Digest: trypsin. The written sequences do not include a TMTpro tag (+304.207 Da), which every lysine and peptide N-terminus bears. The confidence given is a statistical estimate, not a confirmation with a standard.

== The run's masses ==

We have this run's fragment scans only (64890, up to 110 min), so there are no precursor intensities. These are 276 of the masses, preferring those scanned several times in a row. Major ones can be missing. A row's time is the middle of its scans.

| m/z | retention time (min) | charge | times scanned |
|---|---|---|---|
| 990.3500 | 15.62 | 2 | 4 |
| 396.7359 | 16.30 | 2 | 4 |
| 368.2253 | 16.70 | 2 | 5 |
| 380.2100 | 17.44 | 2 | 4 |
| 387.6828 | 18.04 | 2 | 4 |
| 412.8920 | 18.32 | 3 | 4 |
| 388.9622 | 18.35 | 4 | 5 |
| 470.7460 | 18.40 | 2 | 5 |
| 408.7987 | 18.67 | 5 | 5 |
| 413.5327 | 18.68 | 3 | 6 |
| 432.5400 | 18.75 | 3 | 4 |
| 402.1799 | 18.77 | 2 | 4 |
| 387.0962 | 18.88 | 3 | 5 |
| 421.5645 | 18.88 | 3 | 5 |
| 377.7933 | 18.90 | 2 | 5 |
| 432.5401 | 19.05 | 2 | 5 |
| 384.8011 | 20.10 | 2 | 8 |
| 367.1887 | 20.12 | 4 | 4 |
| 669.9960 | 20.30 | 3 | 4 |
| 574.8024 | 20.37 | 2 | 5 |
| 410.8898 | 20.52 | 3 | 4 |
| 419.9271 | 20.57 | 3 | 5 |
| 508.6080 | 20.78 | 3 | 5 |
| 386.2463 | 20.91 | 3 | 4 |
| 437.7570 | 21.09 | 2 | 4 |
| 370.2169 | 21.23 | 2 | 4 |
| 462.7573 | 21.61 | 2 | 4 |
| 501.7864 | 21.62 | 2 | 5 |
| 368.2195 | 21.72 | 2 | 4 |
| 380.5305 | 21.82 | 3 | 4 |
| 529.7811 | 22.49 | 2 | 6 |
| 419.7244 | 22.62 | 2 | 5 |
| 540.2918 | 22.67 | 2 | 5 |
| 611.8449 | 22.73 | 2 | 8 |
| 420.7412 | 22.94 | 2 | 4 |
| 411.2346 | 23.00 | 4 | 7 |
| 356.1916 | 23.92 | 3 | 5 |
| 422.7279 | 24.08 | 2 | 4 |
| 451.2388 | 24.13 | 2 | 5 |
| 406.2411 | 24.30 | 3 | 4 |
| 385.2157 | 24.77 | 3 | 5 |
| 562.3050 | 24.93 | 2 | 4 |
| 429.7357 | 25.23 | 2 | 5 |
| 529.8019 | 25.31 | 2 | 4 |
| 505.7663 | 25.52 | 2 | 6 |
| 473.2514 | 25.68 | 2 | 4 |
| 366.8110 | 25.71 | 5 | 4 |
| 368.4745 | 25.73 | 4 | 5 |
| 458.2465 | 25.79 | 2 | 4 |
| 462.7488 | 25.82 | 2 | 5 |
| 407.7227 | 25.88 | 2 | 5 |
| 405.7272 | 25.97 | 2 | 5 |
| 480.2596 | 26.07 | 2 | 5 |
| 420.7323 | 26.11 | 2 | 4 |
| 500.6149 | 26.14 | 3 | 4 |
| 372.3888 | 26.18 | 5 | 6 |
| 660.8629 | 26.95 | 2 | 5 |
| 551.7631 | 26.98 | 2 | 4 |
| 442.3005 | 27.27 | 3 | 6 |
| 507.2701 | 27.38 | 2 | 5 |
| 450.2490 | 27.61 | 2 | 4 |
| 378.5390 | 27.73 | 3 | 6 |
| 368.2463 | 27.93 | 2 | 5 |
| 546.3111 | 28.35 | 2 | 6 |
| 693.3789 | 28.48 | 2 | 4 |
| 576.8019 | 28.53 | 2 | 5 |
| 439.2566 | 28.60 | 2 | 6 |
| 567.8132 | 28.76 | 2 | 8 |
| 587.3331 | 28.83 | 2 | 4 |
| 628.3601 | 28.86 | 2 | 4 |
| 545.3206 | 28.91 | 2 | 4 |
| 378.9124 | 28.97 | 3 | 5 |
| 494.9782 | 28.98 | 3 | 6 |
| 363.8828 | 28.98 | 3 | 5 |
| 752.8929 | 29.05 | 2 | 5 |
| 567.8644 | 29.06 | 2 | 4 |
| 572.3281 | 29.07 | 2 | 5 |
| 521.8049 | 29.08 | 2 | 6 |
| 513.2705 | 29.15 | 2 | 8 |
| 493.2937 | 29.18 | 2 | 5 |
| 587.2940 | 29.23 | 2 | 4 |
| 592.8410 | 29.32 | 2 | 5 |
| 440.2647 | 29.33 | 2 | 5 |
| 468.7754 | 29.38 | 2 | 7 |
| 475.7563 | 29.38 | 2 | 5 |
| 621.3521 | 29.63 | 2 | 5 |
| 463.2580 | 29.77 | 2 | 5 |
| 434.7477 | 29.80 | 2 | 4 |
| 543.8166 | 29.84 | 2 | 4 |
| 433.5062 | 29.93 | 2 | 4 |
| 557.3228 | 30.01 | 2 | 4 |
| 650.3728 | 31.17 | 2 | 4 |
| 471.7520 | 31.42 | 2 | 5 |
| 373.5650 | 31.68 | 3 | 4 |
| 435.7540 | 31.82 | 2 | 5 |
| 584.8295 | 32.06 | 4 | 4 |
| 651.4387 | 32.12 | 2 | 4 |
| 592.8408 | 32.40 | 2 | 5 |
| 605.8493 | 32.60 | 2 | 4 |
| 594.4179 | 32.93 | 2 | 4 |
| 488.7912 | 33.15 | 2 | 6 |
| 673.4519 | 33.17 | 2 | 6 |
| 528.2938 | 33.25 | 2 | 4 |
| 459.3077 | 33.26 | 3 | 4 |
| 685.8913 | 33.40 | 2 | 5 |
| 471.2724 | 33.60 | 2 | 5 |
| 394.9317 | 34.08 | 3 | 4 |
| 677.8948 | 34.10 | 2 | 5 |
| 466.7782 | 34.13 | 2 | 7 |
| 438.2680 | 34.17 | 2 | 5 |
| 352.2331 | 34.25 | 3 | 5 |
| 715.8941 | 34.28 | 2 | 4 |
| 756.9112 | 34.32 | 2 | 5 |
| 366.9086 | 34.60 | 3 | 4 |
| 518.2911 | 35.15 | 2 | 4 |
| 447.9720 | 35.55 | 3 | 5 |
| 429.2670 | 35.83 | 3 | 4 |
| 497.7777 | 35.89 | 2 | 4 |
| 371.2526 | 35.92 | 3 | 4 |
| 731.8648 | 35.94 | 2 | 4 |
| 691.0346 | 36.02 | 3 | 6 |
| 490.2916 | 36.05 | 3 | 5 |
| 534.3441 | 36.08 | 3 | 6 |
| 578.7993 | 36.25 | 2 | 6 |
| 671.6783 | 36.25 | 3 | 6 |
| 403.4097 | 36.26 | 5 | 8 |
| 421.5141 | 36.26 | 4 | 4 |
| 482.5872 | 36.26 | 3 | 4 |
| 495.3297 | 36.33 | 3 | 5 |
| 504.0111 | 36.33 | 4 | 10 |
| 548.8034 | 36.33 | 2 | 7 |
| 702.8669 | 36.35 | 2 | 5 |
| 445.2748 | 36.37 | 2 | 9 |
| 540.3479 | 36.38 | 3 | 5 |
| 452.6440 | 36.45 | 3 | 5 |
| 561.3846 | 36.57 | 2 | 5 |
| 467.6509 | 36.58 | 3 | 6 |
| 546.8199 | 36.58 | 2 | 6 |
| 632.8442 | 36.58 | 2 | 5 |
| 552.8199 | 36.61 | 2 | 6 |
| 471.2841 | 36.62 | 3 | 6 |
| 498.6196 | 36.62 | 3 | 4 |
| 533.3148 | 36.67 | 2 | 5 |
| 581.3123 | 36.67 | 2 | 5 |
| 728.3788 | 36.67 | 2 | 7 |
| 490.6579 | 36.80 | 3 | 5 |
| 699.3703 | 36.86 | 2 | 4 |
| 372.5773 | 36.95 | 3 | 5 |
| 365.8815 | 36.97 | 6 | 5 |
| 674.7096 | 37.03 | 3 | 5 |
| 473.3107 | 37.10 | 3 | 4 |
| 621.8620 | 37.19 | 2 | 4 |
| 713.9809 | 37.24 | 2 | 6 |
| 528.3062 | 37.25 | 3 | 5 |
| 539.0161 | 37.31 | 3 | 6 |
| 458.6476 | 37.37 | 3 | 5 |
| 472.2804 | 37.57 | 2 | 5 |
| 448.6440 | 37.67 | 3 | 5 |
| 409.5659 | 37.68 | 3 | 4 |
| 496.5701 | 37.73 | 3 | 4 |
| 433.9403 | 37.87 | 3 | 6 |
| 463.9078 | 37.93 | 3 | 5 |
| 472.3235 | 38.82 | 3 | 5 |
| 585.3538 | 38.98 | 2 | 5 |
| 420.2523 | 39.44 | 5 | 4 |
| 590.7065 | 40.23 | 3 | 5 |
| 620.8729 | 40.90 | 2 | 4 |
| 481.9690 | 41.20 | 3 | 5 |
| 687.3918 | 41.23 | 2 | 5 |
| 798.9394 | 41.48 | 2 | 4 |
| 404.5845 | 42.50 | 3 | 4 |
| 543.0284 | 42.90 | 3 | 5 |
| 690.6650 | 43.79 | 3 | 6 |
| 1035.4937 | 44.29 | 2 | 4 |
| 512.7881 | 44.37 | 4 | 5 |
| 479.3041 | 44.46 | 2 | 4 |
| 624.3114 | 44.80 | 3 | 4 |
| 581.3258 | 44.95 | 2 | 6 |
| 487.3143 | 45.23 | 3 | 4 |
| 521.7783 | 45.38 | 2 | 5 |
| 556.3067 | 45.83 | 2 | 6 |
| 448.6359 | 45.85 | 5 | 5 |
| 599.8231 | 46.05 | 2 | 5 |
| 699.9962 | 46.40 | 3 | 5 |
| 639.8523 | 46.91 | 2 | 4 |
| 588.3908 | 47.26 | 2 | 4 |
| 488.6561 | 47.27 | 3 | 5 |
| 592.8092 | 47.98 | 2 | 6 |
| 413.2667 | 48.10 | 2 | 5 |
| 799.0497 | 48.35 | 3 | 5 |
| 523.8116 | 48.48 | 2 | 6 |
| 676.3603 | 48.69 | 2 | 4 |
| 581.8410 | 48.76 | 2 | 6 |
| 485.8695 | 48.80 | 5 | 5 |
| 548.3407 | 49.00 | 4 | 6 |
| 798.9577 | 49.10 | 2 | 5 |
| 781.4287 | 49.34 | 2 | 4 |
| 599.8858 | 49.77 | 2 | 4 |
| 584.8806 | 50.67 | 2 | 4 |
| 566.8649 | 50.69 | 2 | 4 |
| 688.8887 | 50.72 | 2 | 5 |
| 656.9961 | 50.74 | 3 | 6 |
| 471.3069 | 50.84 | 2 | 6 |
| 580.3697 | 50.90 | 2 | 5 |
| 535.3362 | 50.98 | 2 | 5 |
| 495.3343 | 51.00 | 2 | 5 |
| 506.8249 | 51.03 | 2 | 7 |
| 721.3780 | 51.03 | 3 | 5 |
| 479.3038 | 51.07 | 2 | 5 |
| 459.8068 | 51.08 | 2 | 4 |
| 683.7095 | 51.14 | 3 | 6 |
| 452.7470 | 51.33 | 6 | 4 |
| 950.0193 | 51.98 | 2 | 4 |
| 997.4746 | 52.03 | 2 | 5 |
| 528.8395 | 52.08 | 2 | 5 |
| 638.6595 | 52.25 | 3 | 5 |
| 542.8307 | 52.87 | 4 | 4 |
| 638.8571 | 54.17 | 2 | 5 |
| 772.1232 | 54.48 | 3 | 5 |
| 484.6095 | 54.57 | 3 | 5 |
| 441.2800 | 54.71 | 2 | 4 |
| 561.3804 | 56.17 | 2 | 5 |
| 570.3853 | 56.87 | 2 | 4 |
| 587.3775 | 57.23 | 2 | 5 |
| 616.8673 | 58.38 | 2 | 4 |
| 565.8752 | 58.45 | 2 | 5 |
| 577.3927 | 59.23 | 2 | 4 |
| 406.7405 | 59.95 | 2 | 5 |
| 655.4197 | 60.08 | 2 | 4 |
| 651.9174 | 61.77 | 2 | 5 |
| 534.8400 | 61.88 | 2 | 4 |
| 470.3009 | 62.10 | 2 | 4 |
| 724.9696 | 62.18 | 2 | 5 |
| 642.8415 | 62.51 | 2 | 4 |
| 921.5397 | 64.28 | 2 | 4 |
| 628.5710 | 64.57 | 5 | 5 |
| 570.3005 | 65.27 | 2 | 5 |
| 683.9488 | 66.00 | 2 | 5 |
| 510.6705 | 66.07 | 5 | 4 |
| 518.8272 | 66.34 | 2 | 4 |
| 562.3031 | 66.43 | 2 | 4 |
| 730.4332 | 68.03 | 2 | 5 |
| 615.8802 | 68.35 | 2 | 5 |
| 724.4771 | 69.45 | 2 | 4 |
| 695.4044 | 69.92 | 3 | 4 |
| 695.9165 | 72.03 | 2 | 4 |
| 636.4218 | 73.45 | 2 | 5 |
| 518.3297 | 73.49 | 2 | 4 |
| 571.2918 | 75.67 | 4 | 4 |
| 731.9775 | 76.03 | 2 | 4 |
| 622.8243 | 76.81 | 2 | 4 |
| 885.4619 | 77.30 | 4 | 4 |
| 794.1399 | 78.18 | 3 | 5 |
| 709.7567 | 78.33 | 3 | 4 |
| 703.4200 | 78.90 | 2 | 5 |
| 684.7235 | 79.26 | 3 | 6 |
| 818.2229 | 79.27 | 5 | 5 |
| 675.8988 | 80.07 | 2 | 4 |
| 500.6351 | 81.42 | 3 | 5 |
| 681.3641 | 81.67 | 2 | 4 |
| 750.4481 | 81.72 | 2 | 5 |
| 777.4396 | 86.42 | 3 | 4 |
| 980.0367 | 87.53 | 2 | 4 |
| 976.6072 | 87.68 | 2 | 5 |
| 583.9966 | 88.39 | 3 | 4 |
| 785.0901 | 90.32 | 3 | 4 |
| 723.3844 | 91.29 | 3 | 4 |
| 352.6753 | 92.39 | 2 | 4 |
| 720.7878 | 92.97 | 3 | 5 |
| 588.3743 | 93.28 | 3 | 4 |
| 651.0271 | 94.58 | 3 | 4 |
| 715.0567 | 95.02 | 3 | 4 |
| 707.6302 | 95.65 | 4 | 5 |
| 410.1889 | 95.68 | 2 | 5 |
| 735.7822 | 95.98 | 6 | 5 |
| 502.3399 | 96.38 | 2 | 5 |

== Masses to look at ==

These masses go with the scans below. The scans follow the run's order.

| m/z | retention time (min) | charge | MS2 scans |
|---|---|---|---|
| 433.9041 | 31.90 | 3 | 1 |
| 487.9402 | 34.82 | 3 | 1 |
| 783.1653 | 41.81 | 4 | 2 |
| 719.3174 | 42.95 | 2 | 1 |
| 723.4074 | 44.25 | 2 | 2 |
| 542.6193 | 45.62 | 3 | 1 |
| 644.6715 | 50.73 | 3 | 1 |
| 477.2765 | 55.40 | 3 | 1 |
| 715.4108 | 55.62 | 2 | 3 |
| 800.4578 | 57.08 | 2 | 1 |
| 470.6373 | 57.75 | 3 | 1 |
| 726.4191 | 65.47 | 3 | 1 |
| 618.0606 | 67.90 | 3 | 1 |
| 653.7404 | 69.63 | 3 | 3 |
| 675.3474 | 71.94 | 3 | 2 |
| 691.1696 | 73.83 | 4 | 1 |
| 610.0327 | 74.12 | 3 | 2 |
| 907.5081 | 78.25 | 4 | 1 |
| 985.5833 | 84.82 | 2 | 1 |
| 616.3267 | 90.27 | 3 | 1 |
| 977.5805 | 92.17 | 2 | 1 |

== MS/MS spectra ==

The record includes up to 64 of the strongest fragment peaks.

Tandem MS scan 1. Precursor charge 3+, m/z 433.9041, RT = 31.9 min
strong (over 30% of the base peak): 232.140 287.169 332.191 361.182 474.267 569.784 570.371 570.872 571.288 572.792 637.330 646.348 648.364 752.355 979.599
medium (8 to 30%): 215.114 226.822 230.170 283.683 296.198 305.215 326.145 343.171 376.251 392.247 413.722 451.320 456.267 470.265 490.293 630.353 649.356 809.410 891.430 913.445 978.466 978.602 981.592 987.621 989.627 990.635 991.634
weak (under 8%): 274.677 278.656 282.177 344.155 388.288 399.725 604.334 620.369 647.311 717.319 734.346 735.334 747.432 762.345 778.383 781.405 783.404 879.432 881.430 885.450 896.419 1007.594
Peak annotations:
232.140 → y2 +GR
361.182 → y3 +E
474.267 → y4 +I
637.330 → y5 +Y
752.355 → y6 +D
392.247 → b1 +S
274.677 → b2++ +R
332.191 → b3++ +D
413.722 → b4++ +Y
470.265 → b5++ +I
215.114 → y2-NH3
343.171 → y3-H2O
344.155 → y3-NH3
734.346 → y6-H2O
735.334 → y6-NH3
891.430 → y7-NH3
646.348 → b3-NH3
809.410 → b4-NH3
305.215 → cleaved tag
Assignment: SRDYIEGR
Chance of being right: 99%

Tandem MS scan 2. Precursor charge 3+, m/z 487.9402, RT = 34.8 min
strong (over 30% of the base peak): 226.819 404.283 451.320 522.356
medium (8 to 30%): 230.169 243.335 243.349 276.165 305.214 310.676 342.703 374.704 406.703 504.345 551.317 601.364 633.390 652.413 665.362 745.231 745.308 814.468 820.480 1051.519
Peak annotations:
451.320 → y1 +K
522.356 → y2 +A
404.283 → b1 +V
551.317 → b2 +M(ox)
665.362 → b3 +N
504.345 → y2-H2O
633.390 → y3-NH3
601.364 → b3-CH4SO
305.214 → cleaved tag
Assignment: VM(ox)NM(ox)QAK
Chance of being right: 99%

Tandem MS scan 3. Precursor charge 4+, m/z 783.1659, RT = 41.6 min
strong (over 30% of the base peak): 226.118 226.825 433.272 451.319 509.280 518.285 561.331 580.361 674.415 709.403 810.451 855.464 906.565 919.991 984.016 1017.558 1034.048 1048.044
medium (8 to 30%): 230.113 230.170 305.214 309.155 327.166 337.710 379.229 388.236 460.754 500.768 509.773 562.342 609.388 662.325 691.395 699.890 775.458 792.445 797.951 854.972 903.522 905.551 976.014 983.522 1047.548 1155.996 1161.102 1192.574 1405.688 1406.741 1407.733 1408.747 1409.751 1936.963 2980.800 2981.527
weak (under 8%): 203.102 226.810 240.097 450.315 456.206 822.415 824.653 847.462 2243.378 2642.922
Peak annotations:
451.319 → y1 +K
580.361 → y2 +E
709.403 → y3 +E
810.451 → y4 +T
518.285 → y6++ +PQ
433.272 → b1 +Q
561.331 → b2 +Q
674.415 → b3 +I
775.458 → b4 +T
903.522 → b5 +Q
1017.558 → b6 +N
699.890 → b9++ +PQR
797.951 → b11++ +PV
855.464 → b12++ +N(deam)
919.991 → b13++ +E
984.016 → b14++ +Q
1048.044 → b15++ +Q
691.395 → y3-H2O
792.445 → y4-H2O
460.754 → y5-H2O++
509.280 → y6-H2O++
509.773 → y6-NH3++
226.118 → int. PQ
230.113 → int. TQ
309.155 → int. PQT-H2O
327.166 → int. PQT
456.206 → int. PQTE
305.214 → cleaved tag
Assignment: QQITQNPQRPVN(deam)EQQPQTEEK
Chance of being right: 85%
Alternatives: none of these, probability 15%

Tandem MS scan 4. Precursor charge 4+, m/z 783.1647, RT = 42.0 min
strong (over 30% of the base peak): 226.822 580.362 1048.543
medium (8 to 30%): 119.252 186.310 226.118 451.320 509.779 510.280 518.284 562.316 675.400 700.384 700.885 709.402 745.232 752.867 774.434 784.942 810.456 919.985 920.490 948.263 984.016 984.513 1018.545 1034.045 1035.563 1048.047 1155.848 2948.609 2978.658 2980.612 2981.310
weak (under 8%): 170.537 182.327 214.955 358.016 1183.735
The same precursor as scan 3 and at about the same time. A modification may sit on another residue here, which would move the fragments between the two sites. Recurring here: that scan's b13++, b14++, b15++, y1, y2, y3, y4 and y6++.
Peak annotations:
451.320 → y1 +K
580.362 → y2 +E
709.402 → y3 +E
810.456 → y4 +T
1035.563 → y6 +PQ
518.284 → y6++
562.316 → b2 +Q(deam)Q
675.400 → b3 +I
1018.545 → b6 +TQN
700.384 → b9++ +PQR
919.985 → b13++
984.016 → b14++ +Q
1048.047 → b15++ +Q
920.490 → y5-H2O
509.779 → y6-NH3++
226.118 → int. PQ
700.885 → b9++ iso1
984.513 → b14++ iso1
1048.543 → b15++ iso1
Assignment: Q(deam)QITQNPQRPVNEQQPQTEEK
Chance of being right: 60%
Alternatives: QQ(deam)ITQNPQRPVNEQQPQTEEK, probability 35%

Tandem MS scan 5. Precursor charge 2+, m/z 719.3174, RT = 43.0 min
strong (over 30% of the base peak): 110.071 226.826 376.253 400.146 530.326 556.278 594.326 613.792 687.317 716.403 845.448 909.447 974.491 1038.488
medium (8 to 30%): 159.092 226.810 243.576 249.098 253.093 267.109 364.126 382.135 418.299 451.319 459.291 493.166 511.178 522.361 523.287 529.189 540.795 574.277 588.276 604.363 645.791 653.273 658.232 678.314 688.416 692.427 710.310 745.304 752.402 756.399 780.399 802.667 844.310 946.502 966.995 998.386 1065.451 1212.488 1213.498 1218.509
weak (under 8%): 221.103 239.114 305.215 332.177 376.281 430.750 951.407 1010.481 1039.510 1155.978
Peak annotations:
400.146 → y3 +HDE
529.189 → y4 +E
658.232 → y5 +E
844.310 → y6 +W
376.253 → b1 +A
523.287 → b2 +M(ox)
594.326 → b3 +A
780.399 → b4 +W
909.447 → b5 +E
1038.488 → b6 +E
588.276 → b7++ +H
645.791 → b8++ +D
382.135 → y3-H2O
511.178 → y4-H2O
998.386 → y8-CH4SO
459.291 → b2-CH4SO
530.326 → b3-CH4SO
716.403 → b4-CH4SO
845.448 → b5-CH4SO
974.491 → b6-CH4SO
687.317 → prec-CH4SO++
710.310 → prec-H2O++
110.071 → Imm-H
159.092 → Imm-W
305.215 → cleaved tag
Assignment: AM(ox)AWEEHDE
Chance of being right: 99%

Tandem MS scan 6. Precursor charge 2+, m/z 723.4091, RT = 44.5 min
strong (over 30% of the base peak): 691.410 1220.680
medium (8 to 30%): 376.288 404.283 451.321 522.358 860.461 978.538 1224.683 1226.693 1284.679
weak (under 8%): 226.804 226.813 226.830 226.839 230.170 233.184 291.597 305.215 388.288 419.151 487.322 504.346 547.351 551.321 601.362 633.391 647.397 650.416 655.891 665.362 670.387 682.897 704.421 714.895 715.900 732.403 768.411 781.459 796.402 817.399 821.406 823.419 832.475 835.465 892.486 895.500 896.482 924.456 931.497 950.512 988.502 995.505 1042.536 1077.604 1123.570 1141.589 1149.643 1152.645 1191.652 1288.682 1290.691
Relative to scan 2, the neutral mass is about 16.00 Da lighter. Shared peaks include that scan's b1, b2, b3, y1 and y2.
Peak annotations:
451.321 → y1 +K
522.358 → y2 +A
650.416 → y3 +Q
781.459 → y4 +M
895.500 → y5 +N
1042.536 → y6 +M(ox)
404.283 → b1 +V
551.321 → b2 +M(ox)
665.362 → b3 +N
796.402 → b4 +M
924.456 → b5 +Q
995.505 → b6 +A
504.346 → y2-H2O
633.391 → y3-NH3
978.538 → y6-CH4SO
487.322 → b2-CH4SO
601.362 → b3-CH4SO
732.403 → b4-CH4SO
860.461 → b5-CH4SO
931.497 → b6-CH4SO
376.288 → a1
768.411 → a4
691.410 → prec-CH4SO++
714.895 → prec-NH3++
305.215 → cleaved tag
Assignment: VM(ox)NMQAK
Chance of being right: 99%

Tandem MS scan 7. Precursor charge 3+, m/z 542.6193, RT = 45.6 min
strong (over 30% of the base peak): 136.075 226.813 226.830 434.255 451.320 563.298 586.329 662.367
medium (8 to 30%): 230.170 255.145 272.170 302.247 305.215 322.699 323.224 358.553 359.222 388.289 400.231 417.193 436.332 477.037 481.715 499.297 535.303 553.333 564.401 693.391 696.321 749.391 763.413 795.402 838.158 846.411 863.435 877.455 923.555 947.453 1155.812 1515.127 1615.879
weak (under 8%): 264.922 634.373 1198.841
Peak annotations:
272.170 → y2 +PR
400.231 → y3 +Q
499.297 → y4 +V
586.329 → y5 +S
749.391 → y6 +Y
863.435 → y7 +N
434.255 → b1 +E
563.298 → b2 +E
662.367 → b3 +V
763.413 → b4 +T
877.455 → b5 +N
255.145 → y2-NH3
846.411 → y7-NH3
947.453 → y8-NH3
535.303 → a2
634.373 → a3
136.075 → Imm-Y
305.215 → cleaved tag
Assignment: EEVTNYSVQPR
Chance of being right: 99%

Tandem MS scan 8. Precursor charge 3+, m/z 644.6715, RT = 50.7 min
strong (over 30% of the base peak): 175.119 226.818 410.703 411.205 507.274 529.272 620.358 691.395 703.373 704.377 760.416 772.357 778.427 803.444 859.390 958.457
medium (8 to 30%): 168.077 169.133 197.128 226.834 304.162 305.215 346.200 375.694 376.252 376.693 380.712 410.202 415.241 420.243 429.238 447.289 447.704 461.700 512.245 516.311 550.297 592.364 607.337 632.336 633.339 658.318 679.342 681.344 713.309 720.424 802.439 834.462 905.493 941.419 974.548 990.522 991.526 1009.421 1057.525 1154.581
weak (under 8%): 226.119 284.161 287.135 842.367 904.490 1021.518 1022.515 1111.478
Peak annotations:
175.119 → y1 +R
304.162 → y2 +E
529.272 → y4 +PQ
658.318 → y5 +E
772.357 → y6 +N
859.390 → y7 +S
958.457 → y8 +V
1057.525 → y9 +V
1154.581 → y10 +P
420.243 → b1 +D
507.274 → b2 +S
620.358 → b3 +L
691.395 → b4 +A
778.427 → b5 +S
974.548 → b7 +PV
287.135 → y2-NH3
512.245 → y4-NH3
842.367 → y7-NH3
760.416 → b5-H2O
592.364 → a3
169.133 → int. PV-CO
197.128 → int. PV
226.119 → int. PQ
284.161 → int. SPV
305.215 → cleaved tag
Assignment: DSLASPVVSNEPQER
Chance of being right: 99%

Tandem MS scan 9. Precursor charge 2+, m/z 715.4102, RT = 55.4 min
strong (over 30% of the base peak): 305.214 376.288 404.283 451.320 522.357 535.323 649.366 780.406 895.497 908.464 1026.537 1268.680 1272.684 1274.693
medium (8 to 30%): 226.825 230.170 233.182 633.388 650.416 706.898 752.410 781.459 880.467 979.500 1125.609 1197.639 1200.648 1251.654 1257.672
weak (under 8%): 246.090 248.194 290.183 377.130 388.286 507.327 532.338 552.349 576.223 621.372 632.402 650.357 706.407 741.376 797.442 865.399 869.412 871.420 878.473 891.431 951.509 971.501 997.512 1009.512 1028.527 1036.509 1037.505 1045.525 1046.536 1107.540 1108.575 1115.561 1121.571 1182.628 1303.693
Compared with scan 6, the neutral mass is about 16.00 Da lighter. Recurring here: scan 6's b1, y1, y2, y3, y4 and y5. Moved by the same mass: that scan's b2 to 535.323, b3 to 649.366, b4 to 780.406, b5 to 908.464, b6 to 979.500.
Peak annotations:
451.320 → y1 +K
522.357 → y2 +A
650.416 → y3 +Q
781.459 → y4 +M
895.497 → y5 +N
1026.537 → y6 +M
404.283 → b1 +V
535.323 → b2 +M
649.366 → b3 +N
780.406 → b4 +M
908.464 → b5 +Q
979.500 → b6 +A
632.402 → y3-H2O
633.388 → y3-NH3
878.473 → y5-NH3
1009.512 → y6-NH3
891.431 → b5-NH3
376.288 → a1
507.327 → a2
621.372 → a3
752.410 → a4
880.467 → a5
951.509 → a6
706.407 → prec-H2O++
706.898 → prec-NH3++
246.090 → int. MN
377.130 → int. MNM
305.214 → cleaved tag
Assignment: VMNMQAK
Chance of being right: 99%

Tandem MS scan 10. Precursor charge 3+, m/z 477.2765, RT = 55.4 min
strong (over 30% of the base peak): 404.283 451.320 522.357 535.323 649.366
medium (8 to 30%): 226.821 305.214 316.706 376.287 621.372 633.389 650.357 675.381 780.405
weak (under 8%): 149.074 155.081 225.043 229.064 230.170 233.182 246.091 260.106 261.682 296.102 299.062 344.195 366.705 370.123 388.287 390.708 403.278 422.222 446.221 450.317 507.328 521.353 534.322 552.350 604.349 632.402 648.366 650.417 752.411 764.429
Same neutral mass as scan 9, in a different charge state and at about the same time. The peaks in common include that scan's b1, b2, b3, b4, y1, y2 and y3.
Peak annotations:
451.320 → y1 +K
522.357 → y2 +A
261.682 → y2++
650.417 → y3 +Q
404.283 → b1 +V
535.323 → b2 +M
649.366 → b3 +N
780.405 → b4 +M
632.402 → y3-H2O
633.389 → y3-NH3
764.429 → y4-NH3
376.287 → a1
507.328 → a2
621.372 → a3
752.411 → a4
246.091 → int. MN
260.106 → int. MQ
305.214 → cleaved tag
Assignment: VMNMQAK
Chance of being right: 99%

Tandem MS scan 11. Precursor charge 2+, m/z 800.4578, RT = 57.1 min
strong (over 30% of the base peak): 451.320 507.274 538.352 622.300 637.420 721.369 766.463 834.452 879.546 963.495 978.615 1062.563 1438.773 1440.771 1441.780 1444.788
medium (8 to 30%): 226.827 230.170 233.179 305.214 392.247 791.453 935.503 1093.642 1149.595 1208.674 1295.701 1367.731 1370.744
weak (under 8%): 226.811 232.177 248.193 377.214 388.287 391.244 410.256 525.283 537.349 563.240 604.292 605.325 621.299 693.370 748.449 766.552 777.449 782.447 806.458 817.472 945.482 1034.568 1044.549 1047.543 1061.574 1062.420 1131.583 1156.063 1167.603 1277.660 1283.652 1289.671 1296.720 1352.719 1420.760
Peak annotations:
451.320 → y1 +K
538.352 → y2 +S
637.420 → y3 +V
766.463 → y4 +E
879.546 → y5 +I
978.615 → y6 +V
1093.642 → y7 +D
1208.674 → y8 +D
392.247 → b1 +S
507.274 → b2 +D
622.300 → b3 +D
721.369 → b4 +V
834.452 → b5 +I
963.495 → b6 +E
1062.563 → b7 +V
1149.595 → b8 +S
748.449 → y4-H2O
604.292 → b3-H2O
945.482 → b6-H2O
1044.549 → b7-H2O
1131.583 → b8-H2O
693.370 → a4
806.458 → a5
935.503 → a6
1034.568 → a7
791.453 → prec-H2O++
305.214 → cleaved tag
Assignment: SDDVIEVSK
Chance of being right: 99%

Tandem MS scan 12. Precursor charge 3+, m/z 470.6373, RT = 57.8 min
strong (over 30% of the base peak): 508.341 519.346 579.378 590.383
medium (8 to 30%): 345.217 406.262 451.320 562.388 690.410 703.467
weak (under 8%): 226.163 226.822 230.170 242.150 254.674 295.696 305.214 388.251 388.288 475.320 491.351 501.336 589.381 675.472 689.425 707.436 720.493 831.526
Peak annotations:
451.320 → y1 +K
226.163 → y1++
508.341 → y2 +G
254.674 → y2++
579.378 → y3 +A
707.436 → y4 +Q
406.262 → b1 +T
519.346 → b2 +L
590.383 → b3 +A
703.467 → b4 +L
831.526 → b5 +Q
689.425 → y4-H2O
690.410 → y4-NH3
501.336 → b2-H2O
491.351 → a2
562.388 → a3
675.472 → a4
242.150 → int. LQ
305.214 → cleaved tag
Assignment: TLALQAGK
Chance of being right: 99%

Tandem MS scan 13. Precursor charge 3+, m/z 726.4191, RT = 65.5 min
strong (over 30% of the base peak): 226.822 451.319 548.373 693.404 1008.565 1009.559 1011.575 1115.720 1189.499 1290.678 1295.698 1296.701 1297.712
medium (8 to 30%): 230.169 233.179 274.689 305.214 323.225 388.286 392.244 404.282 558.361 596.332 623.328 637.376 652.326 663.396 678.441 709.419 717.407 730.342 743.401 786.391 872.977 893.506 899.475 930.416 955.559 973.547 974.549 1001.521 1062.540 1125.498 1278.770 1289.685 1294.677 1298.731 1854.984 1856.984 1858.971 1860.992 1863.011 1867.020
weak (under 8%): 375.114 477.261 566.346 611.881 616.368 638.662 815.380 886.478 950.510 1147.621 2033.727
Peak annotations:
451.319 → y1 +K
1115.720 → y7
558.361 → y7++
1278.770 → y8 +Y
893.506 → y13++
392.244 → b1 +S
623.328 → b4 +SSG
786.391 → b5 +Y
899.475 → b6 +L
1062.540 → b7 +Y
305.214 → cleaved tag
Assignment: SSSGYLYPQVALRK
Chance of being right: 50%
Alternatives: none of these, probability 50%

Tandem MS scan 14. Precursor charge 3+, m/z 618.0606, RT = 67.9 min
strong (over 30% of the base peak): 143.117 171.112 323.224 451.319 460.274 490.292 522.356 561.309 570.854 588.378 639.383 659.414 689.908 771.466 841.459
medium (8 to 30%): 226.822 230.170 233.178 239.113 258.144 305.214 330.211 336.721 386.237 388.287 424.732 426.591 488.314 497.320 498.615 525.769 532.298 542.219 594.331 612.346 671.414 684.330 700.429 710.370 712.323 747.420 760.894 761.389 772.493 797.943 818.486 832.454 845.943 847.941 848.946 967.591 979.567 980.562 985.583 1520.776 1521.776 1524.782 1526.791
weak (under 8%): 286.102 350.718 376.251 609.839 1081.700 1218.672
Peak annotations:
451.319 → y1 +K
522.356 → y2 +A
659.414 → y3 +H
330.211 → y3++
772.493 → y4 +I
1081.700 → y7 +PVI
376.251 → b1 +A
490.292 → b2 +N
700.429 → b4 +PI
771.466 → b5 +A
967.591 → b7 +PV
305.214 → cleaved tag
Assignment: ANPIAPVIIHAK
Chance of being right: 99%

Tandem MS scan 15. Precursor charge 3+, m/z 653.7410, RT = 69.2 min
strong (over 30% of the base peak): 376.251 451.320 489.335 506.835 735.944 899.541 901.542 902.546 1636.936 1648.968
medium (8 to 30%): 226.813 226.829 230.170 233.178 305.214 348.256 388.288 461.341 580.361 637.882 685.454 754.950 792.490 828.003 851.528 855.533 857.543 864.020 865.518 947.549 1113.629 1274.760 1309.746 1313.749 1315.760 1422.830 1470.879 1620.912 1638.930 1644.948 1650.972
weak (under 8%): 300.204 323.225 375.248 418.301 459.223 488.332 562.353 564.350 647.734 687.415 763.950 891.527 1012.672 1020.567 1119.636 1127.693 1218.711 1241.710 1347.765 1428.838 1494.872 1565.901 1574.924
Peak annotations:
451.320 → y1 +K
580.361 → y2 +E
1012.672 → y3 +K
506.835 → y3++
1127.693 → y4 +D
564.350 → y4++
1274.760 → y5 +F
637.882 → y5++
687.415 → y6++ +V
1470.879 → y7 +P
735.944 → y7++
792.490 → y8++ +L
376.251 → b1 +A
489.335 → b2 +L
685.454 → b4 +PV
947.549 → b6 +FD
754.950 → b8++ +KE
562.353 → y2-H2O
348.256 → a1
461.341 → a2
647.734 → prec-H2O+++
459.223 → int. PVFD
891.527 → int. PVFDK
1020.567 → int. PVFDKE
305.214 → cleaved tag
Assignment: ALPVFDKEK
Chance of being right: 99%

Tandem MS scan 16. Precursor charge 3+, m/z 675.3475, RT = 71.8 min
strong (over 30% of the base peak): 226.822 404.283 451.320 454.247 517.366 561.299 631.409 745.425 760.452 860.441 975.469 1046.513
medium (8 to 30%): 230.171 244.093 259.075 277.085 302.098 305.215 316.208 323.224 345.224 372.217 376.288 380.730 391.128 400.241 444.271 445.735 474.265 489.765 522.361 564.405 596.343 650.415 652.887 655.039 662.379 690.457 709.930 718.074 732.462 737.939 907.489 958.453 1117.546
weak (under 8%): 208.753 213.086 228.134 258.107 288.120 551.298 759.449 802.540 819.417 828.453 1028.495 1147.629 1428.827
Peak annotations:
345.224 → y3 +AVR
474.265 → y4 +E
561.299 → y5 +S
745.425 → y7 +AL
860.441 → y8 +D
975.469 → y9 +D
1046.513 → y10 +A
1117.546 → y11 +A
404.283 → b1 +V
517.366 → b2 +L
631.409 → b3 +N
760.452 → b4 +E
907.489 → b5 +M(ox)
958.453 → y9-NH3
1028.495 → y10-H2O
376.288 → a1
732.462 → a4
228.134 → int. LN
244.093 → int. NE
258.107 → int. AAD
259.075 → int. EM(ox)-H2O
277.085 → int. EM(ox)
288.120 → int. SEA
302.098 → int. ADD
391.128 → int. NEM(ox)
305.215 → cleaved tag
Assignment: VLNEM(ox)AADDALSEAVR
Chance of being right: 99%

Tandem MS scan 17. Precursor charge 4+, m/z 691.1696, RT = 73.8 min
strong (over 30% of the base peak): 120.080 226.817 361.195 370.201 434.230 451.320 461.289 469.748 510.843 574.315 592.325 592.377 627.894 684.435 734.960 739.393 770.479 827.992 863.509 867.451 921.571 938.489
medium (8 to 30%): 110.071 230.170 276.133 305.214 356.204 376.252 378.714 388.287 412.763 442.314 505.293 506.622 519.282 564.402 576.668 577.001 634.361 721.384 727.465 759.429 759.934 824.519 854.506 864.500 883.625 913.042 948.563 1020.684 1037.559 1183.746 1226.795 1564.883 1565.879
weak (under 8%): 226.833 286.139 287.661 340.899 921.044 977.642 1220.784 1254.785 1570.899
Peak annotations:
451.320 → y1 +K
564.402 → y2 +I
727.465 → y3 +Y
824.519 → y4 +P
412.763 → y4++
921.571 → y5 +P
461.289 → y5++
634.361 → b6++
759.429 → b8++ +LH
506.622 → b8+++
864.500 → b10++ +PL
576.668 → b10+++
921.044 → b11++ +L
574.315 → b3-NH3
110.071 → Imm-H
305.214 → cleaved tag
577.001 → b10+++ iso1
759.934 → b8++ iso1
Assignment: SAQDEKLHPLLPPYIK
Chance of being right: 90%
Likely interfering peptide: AESFQAVADATLAYHKK, charge 4, m/z 691.40; its peaks: b2 505.293, b3 592.325, b4 739.393, b5 867.451, y2 883.625, b6 938.489, y3 1020.684, b7 1037.559, y4 1183.746, y5 1254.785

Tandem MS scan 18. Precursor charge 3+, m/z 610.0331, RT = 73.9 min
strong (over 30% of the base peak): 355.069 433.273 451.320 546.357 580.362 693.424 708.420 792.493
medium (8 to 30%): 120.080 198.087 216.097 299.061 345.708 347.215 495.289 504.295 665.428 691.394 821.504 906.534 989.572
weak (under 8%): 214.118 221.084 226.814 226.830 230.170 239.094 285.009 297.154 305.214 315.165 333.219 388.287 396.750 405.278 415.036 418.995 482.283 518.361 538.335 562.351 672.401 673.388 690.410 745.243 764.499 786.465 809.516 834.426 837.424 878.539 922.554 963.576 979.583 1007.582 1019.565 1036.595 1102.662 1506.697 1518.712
Peak annotations:
451.320 → y1 +K
580.362 → y2 +E
708.420 → y3 +Q
821.504 → y4 +L
922.554 → y5 +T
1036.595 → y6 +N
433.273 → b1 +Q
546.357 → b2 +L
693.424 → b3 +F
792.493 → b4 +V
906.534 → b5 +N
1007.582 → b6 +T
562.351 → y2-H2O
690.410 → y3-H2O
691.394 → y3-NH3
345.708 → y3-H2O++
1019.565 → y6-NH3
989.572 → b6-H2O
1102.662 → b7-H2O
405.278 → a1
518.361 → a2
665.428 → a3
764.499 → a4
878.539 → a5
979.583 → a6
198.087 → int. NT-H2O
214.118 → int. VN
216.097 → int. NT
297.154 → int. VNT-H2O
315.165 → int. VNT
120.080 → Imm-F
305.214 → cleaved tag
Assignment: QLFVNTLQEK
Chance of being right: 99%

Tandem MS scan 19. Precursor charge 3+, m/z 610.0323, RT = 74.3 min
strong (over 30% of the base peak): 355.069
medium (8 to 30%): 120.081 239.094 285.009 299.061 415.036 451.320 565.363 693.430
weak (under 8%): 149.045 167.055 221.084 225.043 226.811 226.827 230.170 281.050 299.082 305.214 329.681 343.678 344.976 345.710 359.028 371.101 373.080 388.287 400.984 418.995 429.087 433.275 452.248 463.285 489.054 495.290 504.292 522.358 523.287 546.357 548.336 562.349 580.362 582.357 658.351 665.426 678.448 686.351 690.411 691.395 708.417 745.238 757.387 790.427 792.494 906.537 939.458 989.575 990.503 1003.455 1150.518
The same precursor as scan 18 and at about the same time. Shared peaks include that scan's b1, b2, b3, b4, b5, y1, y2 and y3.
Peak annotations:
451.320 → y1 +K
580.362 → y2 +E
708.417 → y3 +Q
433.275 → b1 +Q
546.357 → b2 +L
693.430 → b3 +F
792.494 → b4 +V
906.537 → b5 +N
562.349 → y2-H2O
690.411 → y3-H2O
691.395 → y3-NH3
345.710 → y3-H2O++
989.575 → b6-H2O
665.426 → a3
120.081 → Imm-F
305.214 → cleaved tag
Assignment: QLFVNTLQEK
Chance of being right: 99%
Likely interfering peptide: M(ox)AYAMDFINK, charge 3, m/z 609.99; its peaks: b2 523.287, y2 565.363, y3 678.448, b3 686.351, b4 757.387, b6 1003.455, b7 1150.518

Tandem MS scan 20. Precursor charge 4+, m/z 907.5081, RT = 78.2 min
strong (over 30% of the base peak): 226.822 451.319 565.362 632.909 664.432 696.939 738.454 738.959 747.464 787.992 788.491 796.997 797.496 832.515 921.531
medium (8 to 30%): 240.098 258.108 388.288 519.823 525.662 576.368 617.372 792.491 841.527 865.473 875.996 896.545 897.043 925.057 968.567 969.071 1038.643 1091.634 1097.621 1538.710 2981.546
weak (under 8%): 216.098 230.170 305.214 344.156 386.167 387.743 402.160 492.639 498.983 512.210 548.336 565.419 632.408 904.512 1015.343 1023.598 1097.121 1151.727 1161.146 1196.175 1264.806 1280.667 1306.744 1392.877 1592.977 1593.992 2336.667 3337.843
Peak annotations:
451.319 → y1 +K
565.362 → y2 +N
664.432 → y3 +V
792.491 → y4 +Q
921.531 → y5 +E
1091.634 → y7 +GI
1038.643 → b4
519.823 → b4++
1151.727 → b5 +L
576.368 → b5++
1264.806 → b6 +I
632.909 → b6++
1392.877 → b7 +Q
696.939 → b7++
747.464 → b8++ +T
1592.977 → b9 +V
796.997 → b9++
832.515 → b10++ +A
896.545 → b11++ +Q
925.057 → b12++ +G
968.567 → b13++ +S
1097.121 → b15++ +QE
1161.146 → b16++ +Q
548.336 → y2-NH3
904.512 → y5-NH3
738.454 → b8-H2O++
787.992 → b9-H2O++
788.491 → b9-NH3++
1023.598 → b14-H2O++
216.098 → int. SQ
240.098 → int. QE-H2O
258.108 → int. QE
344.156 → int. QSQ
386.167 → int. QEQ
402.160 → int. GSQE
305.214 → cleaved tag
738.959 → b8-H2O++ iso1
797.496 → b9++ iso1
897.043 → b11++ iso1
969.071 → b13++ iso1
1097.621 → b15++ iso1
1593.992 → b9 iso1
Assignment: KVSDLIQTVAQGSQEQSQGIEQVNK
Chance of being right: 99%

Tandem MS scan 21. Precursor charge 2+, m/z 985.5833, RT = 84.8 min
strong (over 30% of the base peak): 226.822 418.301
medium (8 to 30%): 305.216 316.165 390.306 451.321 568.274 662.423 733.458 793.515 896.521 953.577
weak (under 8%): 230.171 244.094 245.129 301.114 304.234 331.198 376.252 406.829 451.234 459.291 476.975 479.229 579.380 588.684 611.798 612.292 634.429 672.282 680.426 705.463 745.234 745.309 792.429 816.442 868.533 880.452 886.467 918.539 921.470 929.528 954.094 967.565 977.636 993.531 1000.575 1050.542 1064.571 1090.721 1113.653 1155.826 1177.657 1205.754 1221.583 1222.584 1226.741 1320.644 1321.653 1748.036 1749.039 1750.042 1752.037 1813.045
Peak annotations:
451.321 → y1 +K
579.380 → y3 +GA
680.426 → y4 +T
793.515 → y5 +L
977.636 → y7 +AI
1090.721 → y8 +I
1205.754 → y9 +D
376.252 → b1 +A
880.452 → b5
993.531 → b6 +I
1064.571 → b7 +A
1177.657 → b8 +I
662.423 → y4-H2O
459.291 → b2-CH4SO
816.442 → b5-CH4SO
929.528 → b6-CH4SO
1000.575 → b7-CH4SO
1113.653 → b8-CH4SO
1226.741 → b9-CH4SO
305.216 → cleaved tag
Assignment: AM(ox)LEDIAILTGAK
Chance of being right: 90%

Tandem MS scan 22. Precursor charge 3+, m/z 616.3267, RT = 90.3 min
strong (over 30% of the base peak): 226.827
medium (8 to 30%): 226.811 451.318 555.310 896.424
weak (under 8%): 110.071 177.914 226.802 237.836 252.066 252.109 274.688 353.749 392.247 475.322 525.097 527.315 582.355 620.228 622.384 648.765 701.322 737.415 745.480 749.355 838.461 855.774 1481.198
Peak annotations:
749.355 → y6
896.424 → y7 +F
475.322 → b2 +VA
622.384 → b3 +F
737.415 → b4 +D
838.461 → b5 +T
Assignment: VAFDTIFENPFSR
Chance of being right: 90%

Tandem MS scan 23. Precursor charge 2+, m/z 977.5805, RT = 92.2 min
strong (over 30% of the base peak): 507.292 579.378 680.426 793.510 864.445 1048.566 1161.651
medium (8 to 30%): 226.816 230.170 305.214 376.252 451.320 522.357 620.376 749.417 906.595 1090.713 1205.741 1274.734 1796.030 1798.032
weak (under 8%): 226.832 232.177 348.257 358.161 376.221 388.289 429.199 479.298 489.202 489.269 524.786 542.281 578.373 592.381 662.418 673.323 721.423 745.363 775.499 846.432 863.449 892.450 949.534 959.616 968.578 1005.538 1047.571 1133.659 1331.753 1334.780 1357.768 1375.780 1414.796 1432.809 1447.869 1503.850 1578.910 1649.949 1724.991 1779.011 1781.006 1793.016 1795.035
Against scan 21, this peptide measures about 16.01 Da lighter. Shared peaks include that scan's b1, y1, y3, y4, y5, y8 and y9. Moved by the same mass: scan 21's b5 to 864.445, b7 to 1048.566, b8 to 1161.651.
Peak annotations:
451.320 → y1 +K
522.357 → y2 +A
579.378 → y3 +G
680.426 → y4 +T
793.510 → y5 +L
906.595 → y6 +I
1090.713 → y8 +IA
1205.741 → y9 +D
1334.780 → y10 +E
1447.869 → y11 +L
1578.910 → y12 +M
376.252 → b1 +A
507.292 → b2 +M
620.376 → b3 +L
749.417 → b4 +E
864.445 → b5 +D
1048.566 → b7 +IA
1161.651 → b8 +I
1274.734 → b9 +L
1375.780 → b10 +T
1432.809 → b11 +G
1503.850 → b12 +A
662.418 → y4-H2O
775.499 → y5-H2O
959.616 → y7-H2O
846.432 → b5-H2O
1357.768 → b10-H2O
1414.796 → b11-H2O
348.257 → a1
479.298 → a2
592.381 → a3
721.423 → a4
1133.659 → a8
968.578 → prec-H2O++
358.161 → int. LED
429.199 → int. EDIA
489.202 → int. MLED
305.214 → cleaved tag
Assignment: AMLEDIAILTGAK
Chance of being right: 99%

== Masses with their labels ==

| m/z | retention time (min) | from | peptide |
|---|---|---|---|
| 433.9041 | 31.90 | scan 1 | SRDYIEGR |
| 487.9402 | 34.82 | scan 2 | VM(ox)NM(ox)QAK |
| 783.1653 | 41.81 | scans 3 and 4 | QQITQNPQRPVN(deam)EQQPQTEEK |
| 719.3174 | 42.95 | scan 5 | AM(ox)AWEEHDE |
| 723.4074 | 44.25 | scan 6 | VM(ox)NMQAK |
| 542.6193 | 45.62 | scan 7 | EEVTNYSVQPR |
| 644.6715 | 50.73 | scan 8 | DSLASPVVSNEPQER |
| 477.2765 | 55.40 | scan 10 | VMNMQAK |
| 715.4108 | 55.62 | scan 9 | VMNMQAK |
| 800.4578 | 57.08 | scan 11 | SDDVIEVSK |
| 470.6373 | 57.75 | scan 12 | TLALQAGK |
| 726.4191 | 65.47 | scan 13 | SSSGYLYPQVALRK (uncertain) |
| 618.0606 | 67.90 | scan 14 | ANPIAPVIIHAK |
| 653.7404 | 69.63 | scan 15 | ALPVFDKEK |
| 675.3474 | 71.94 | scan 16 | VLNEM(ox)AADDALSEAVR |
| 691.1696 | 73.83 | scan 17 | SAQDEKLHPLLPPYIK |
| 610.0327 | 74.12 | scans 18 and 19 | QLFVNTLQEK |
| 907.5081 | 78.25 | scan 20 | KVSDLIQTVAQGSQEQSQGIEQVNK |
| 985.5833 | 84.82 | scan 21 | AM(ox)LEDIAILTGAK |
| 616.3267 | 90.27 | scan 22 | VAFDTIFENPFSR |
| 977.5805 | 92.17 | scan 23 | AMLEDIAILTGAK |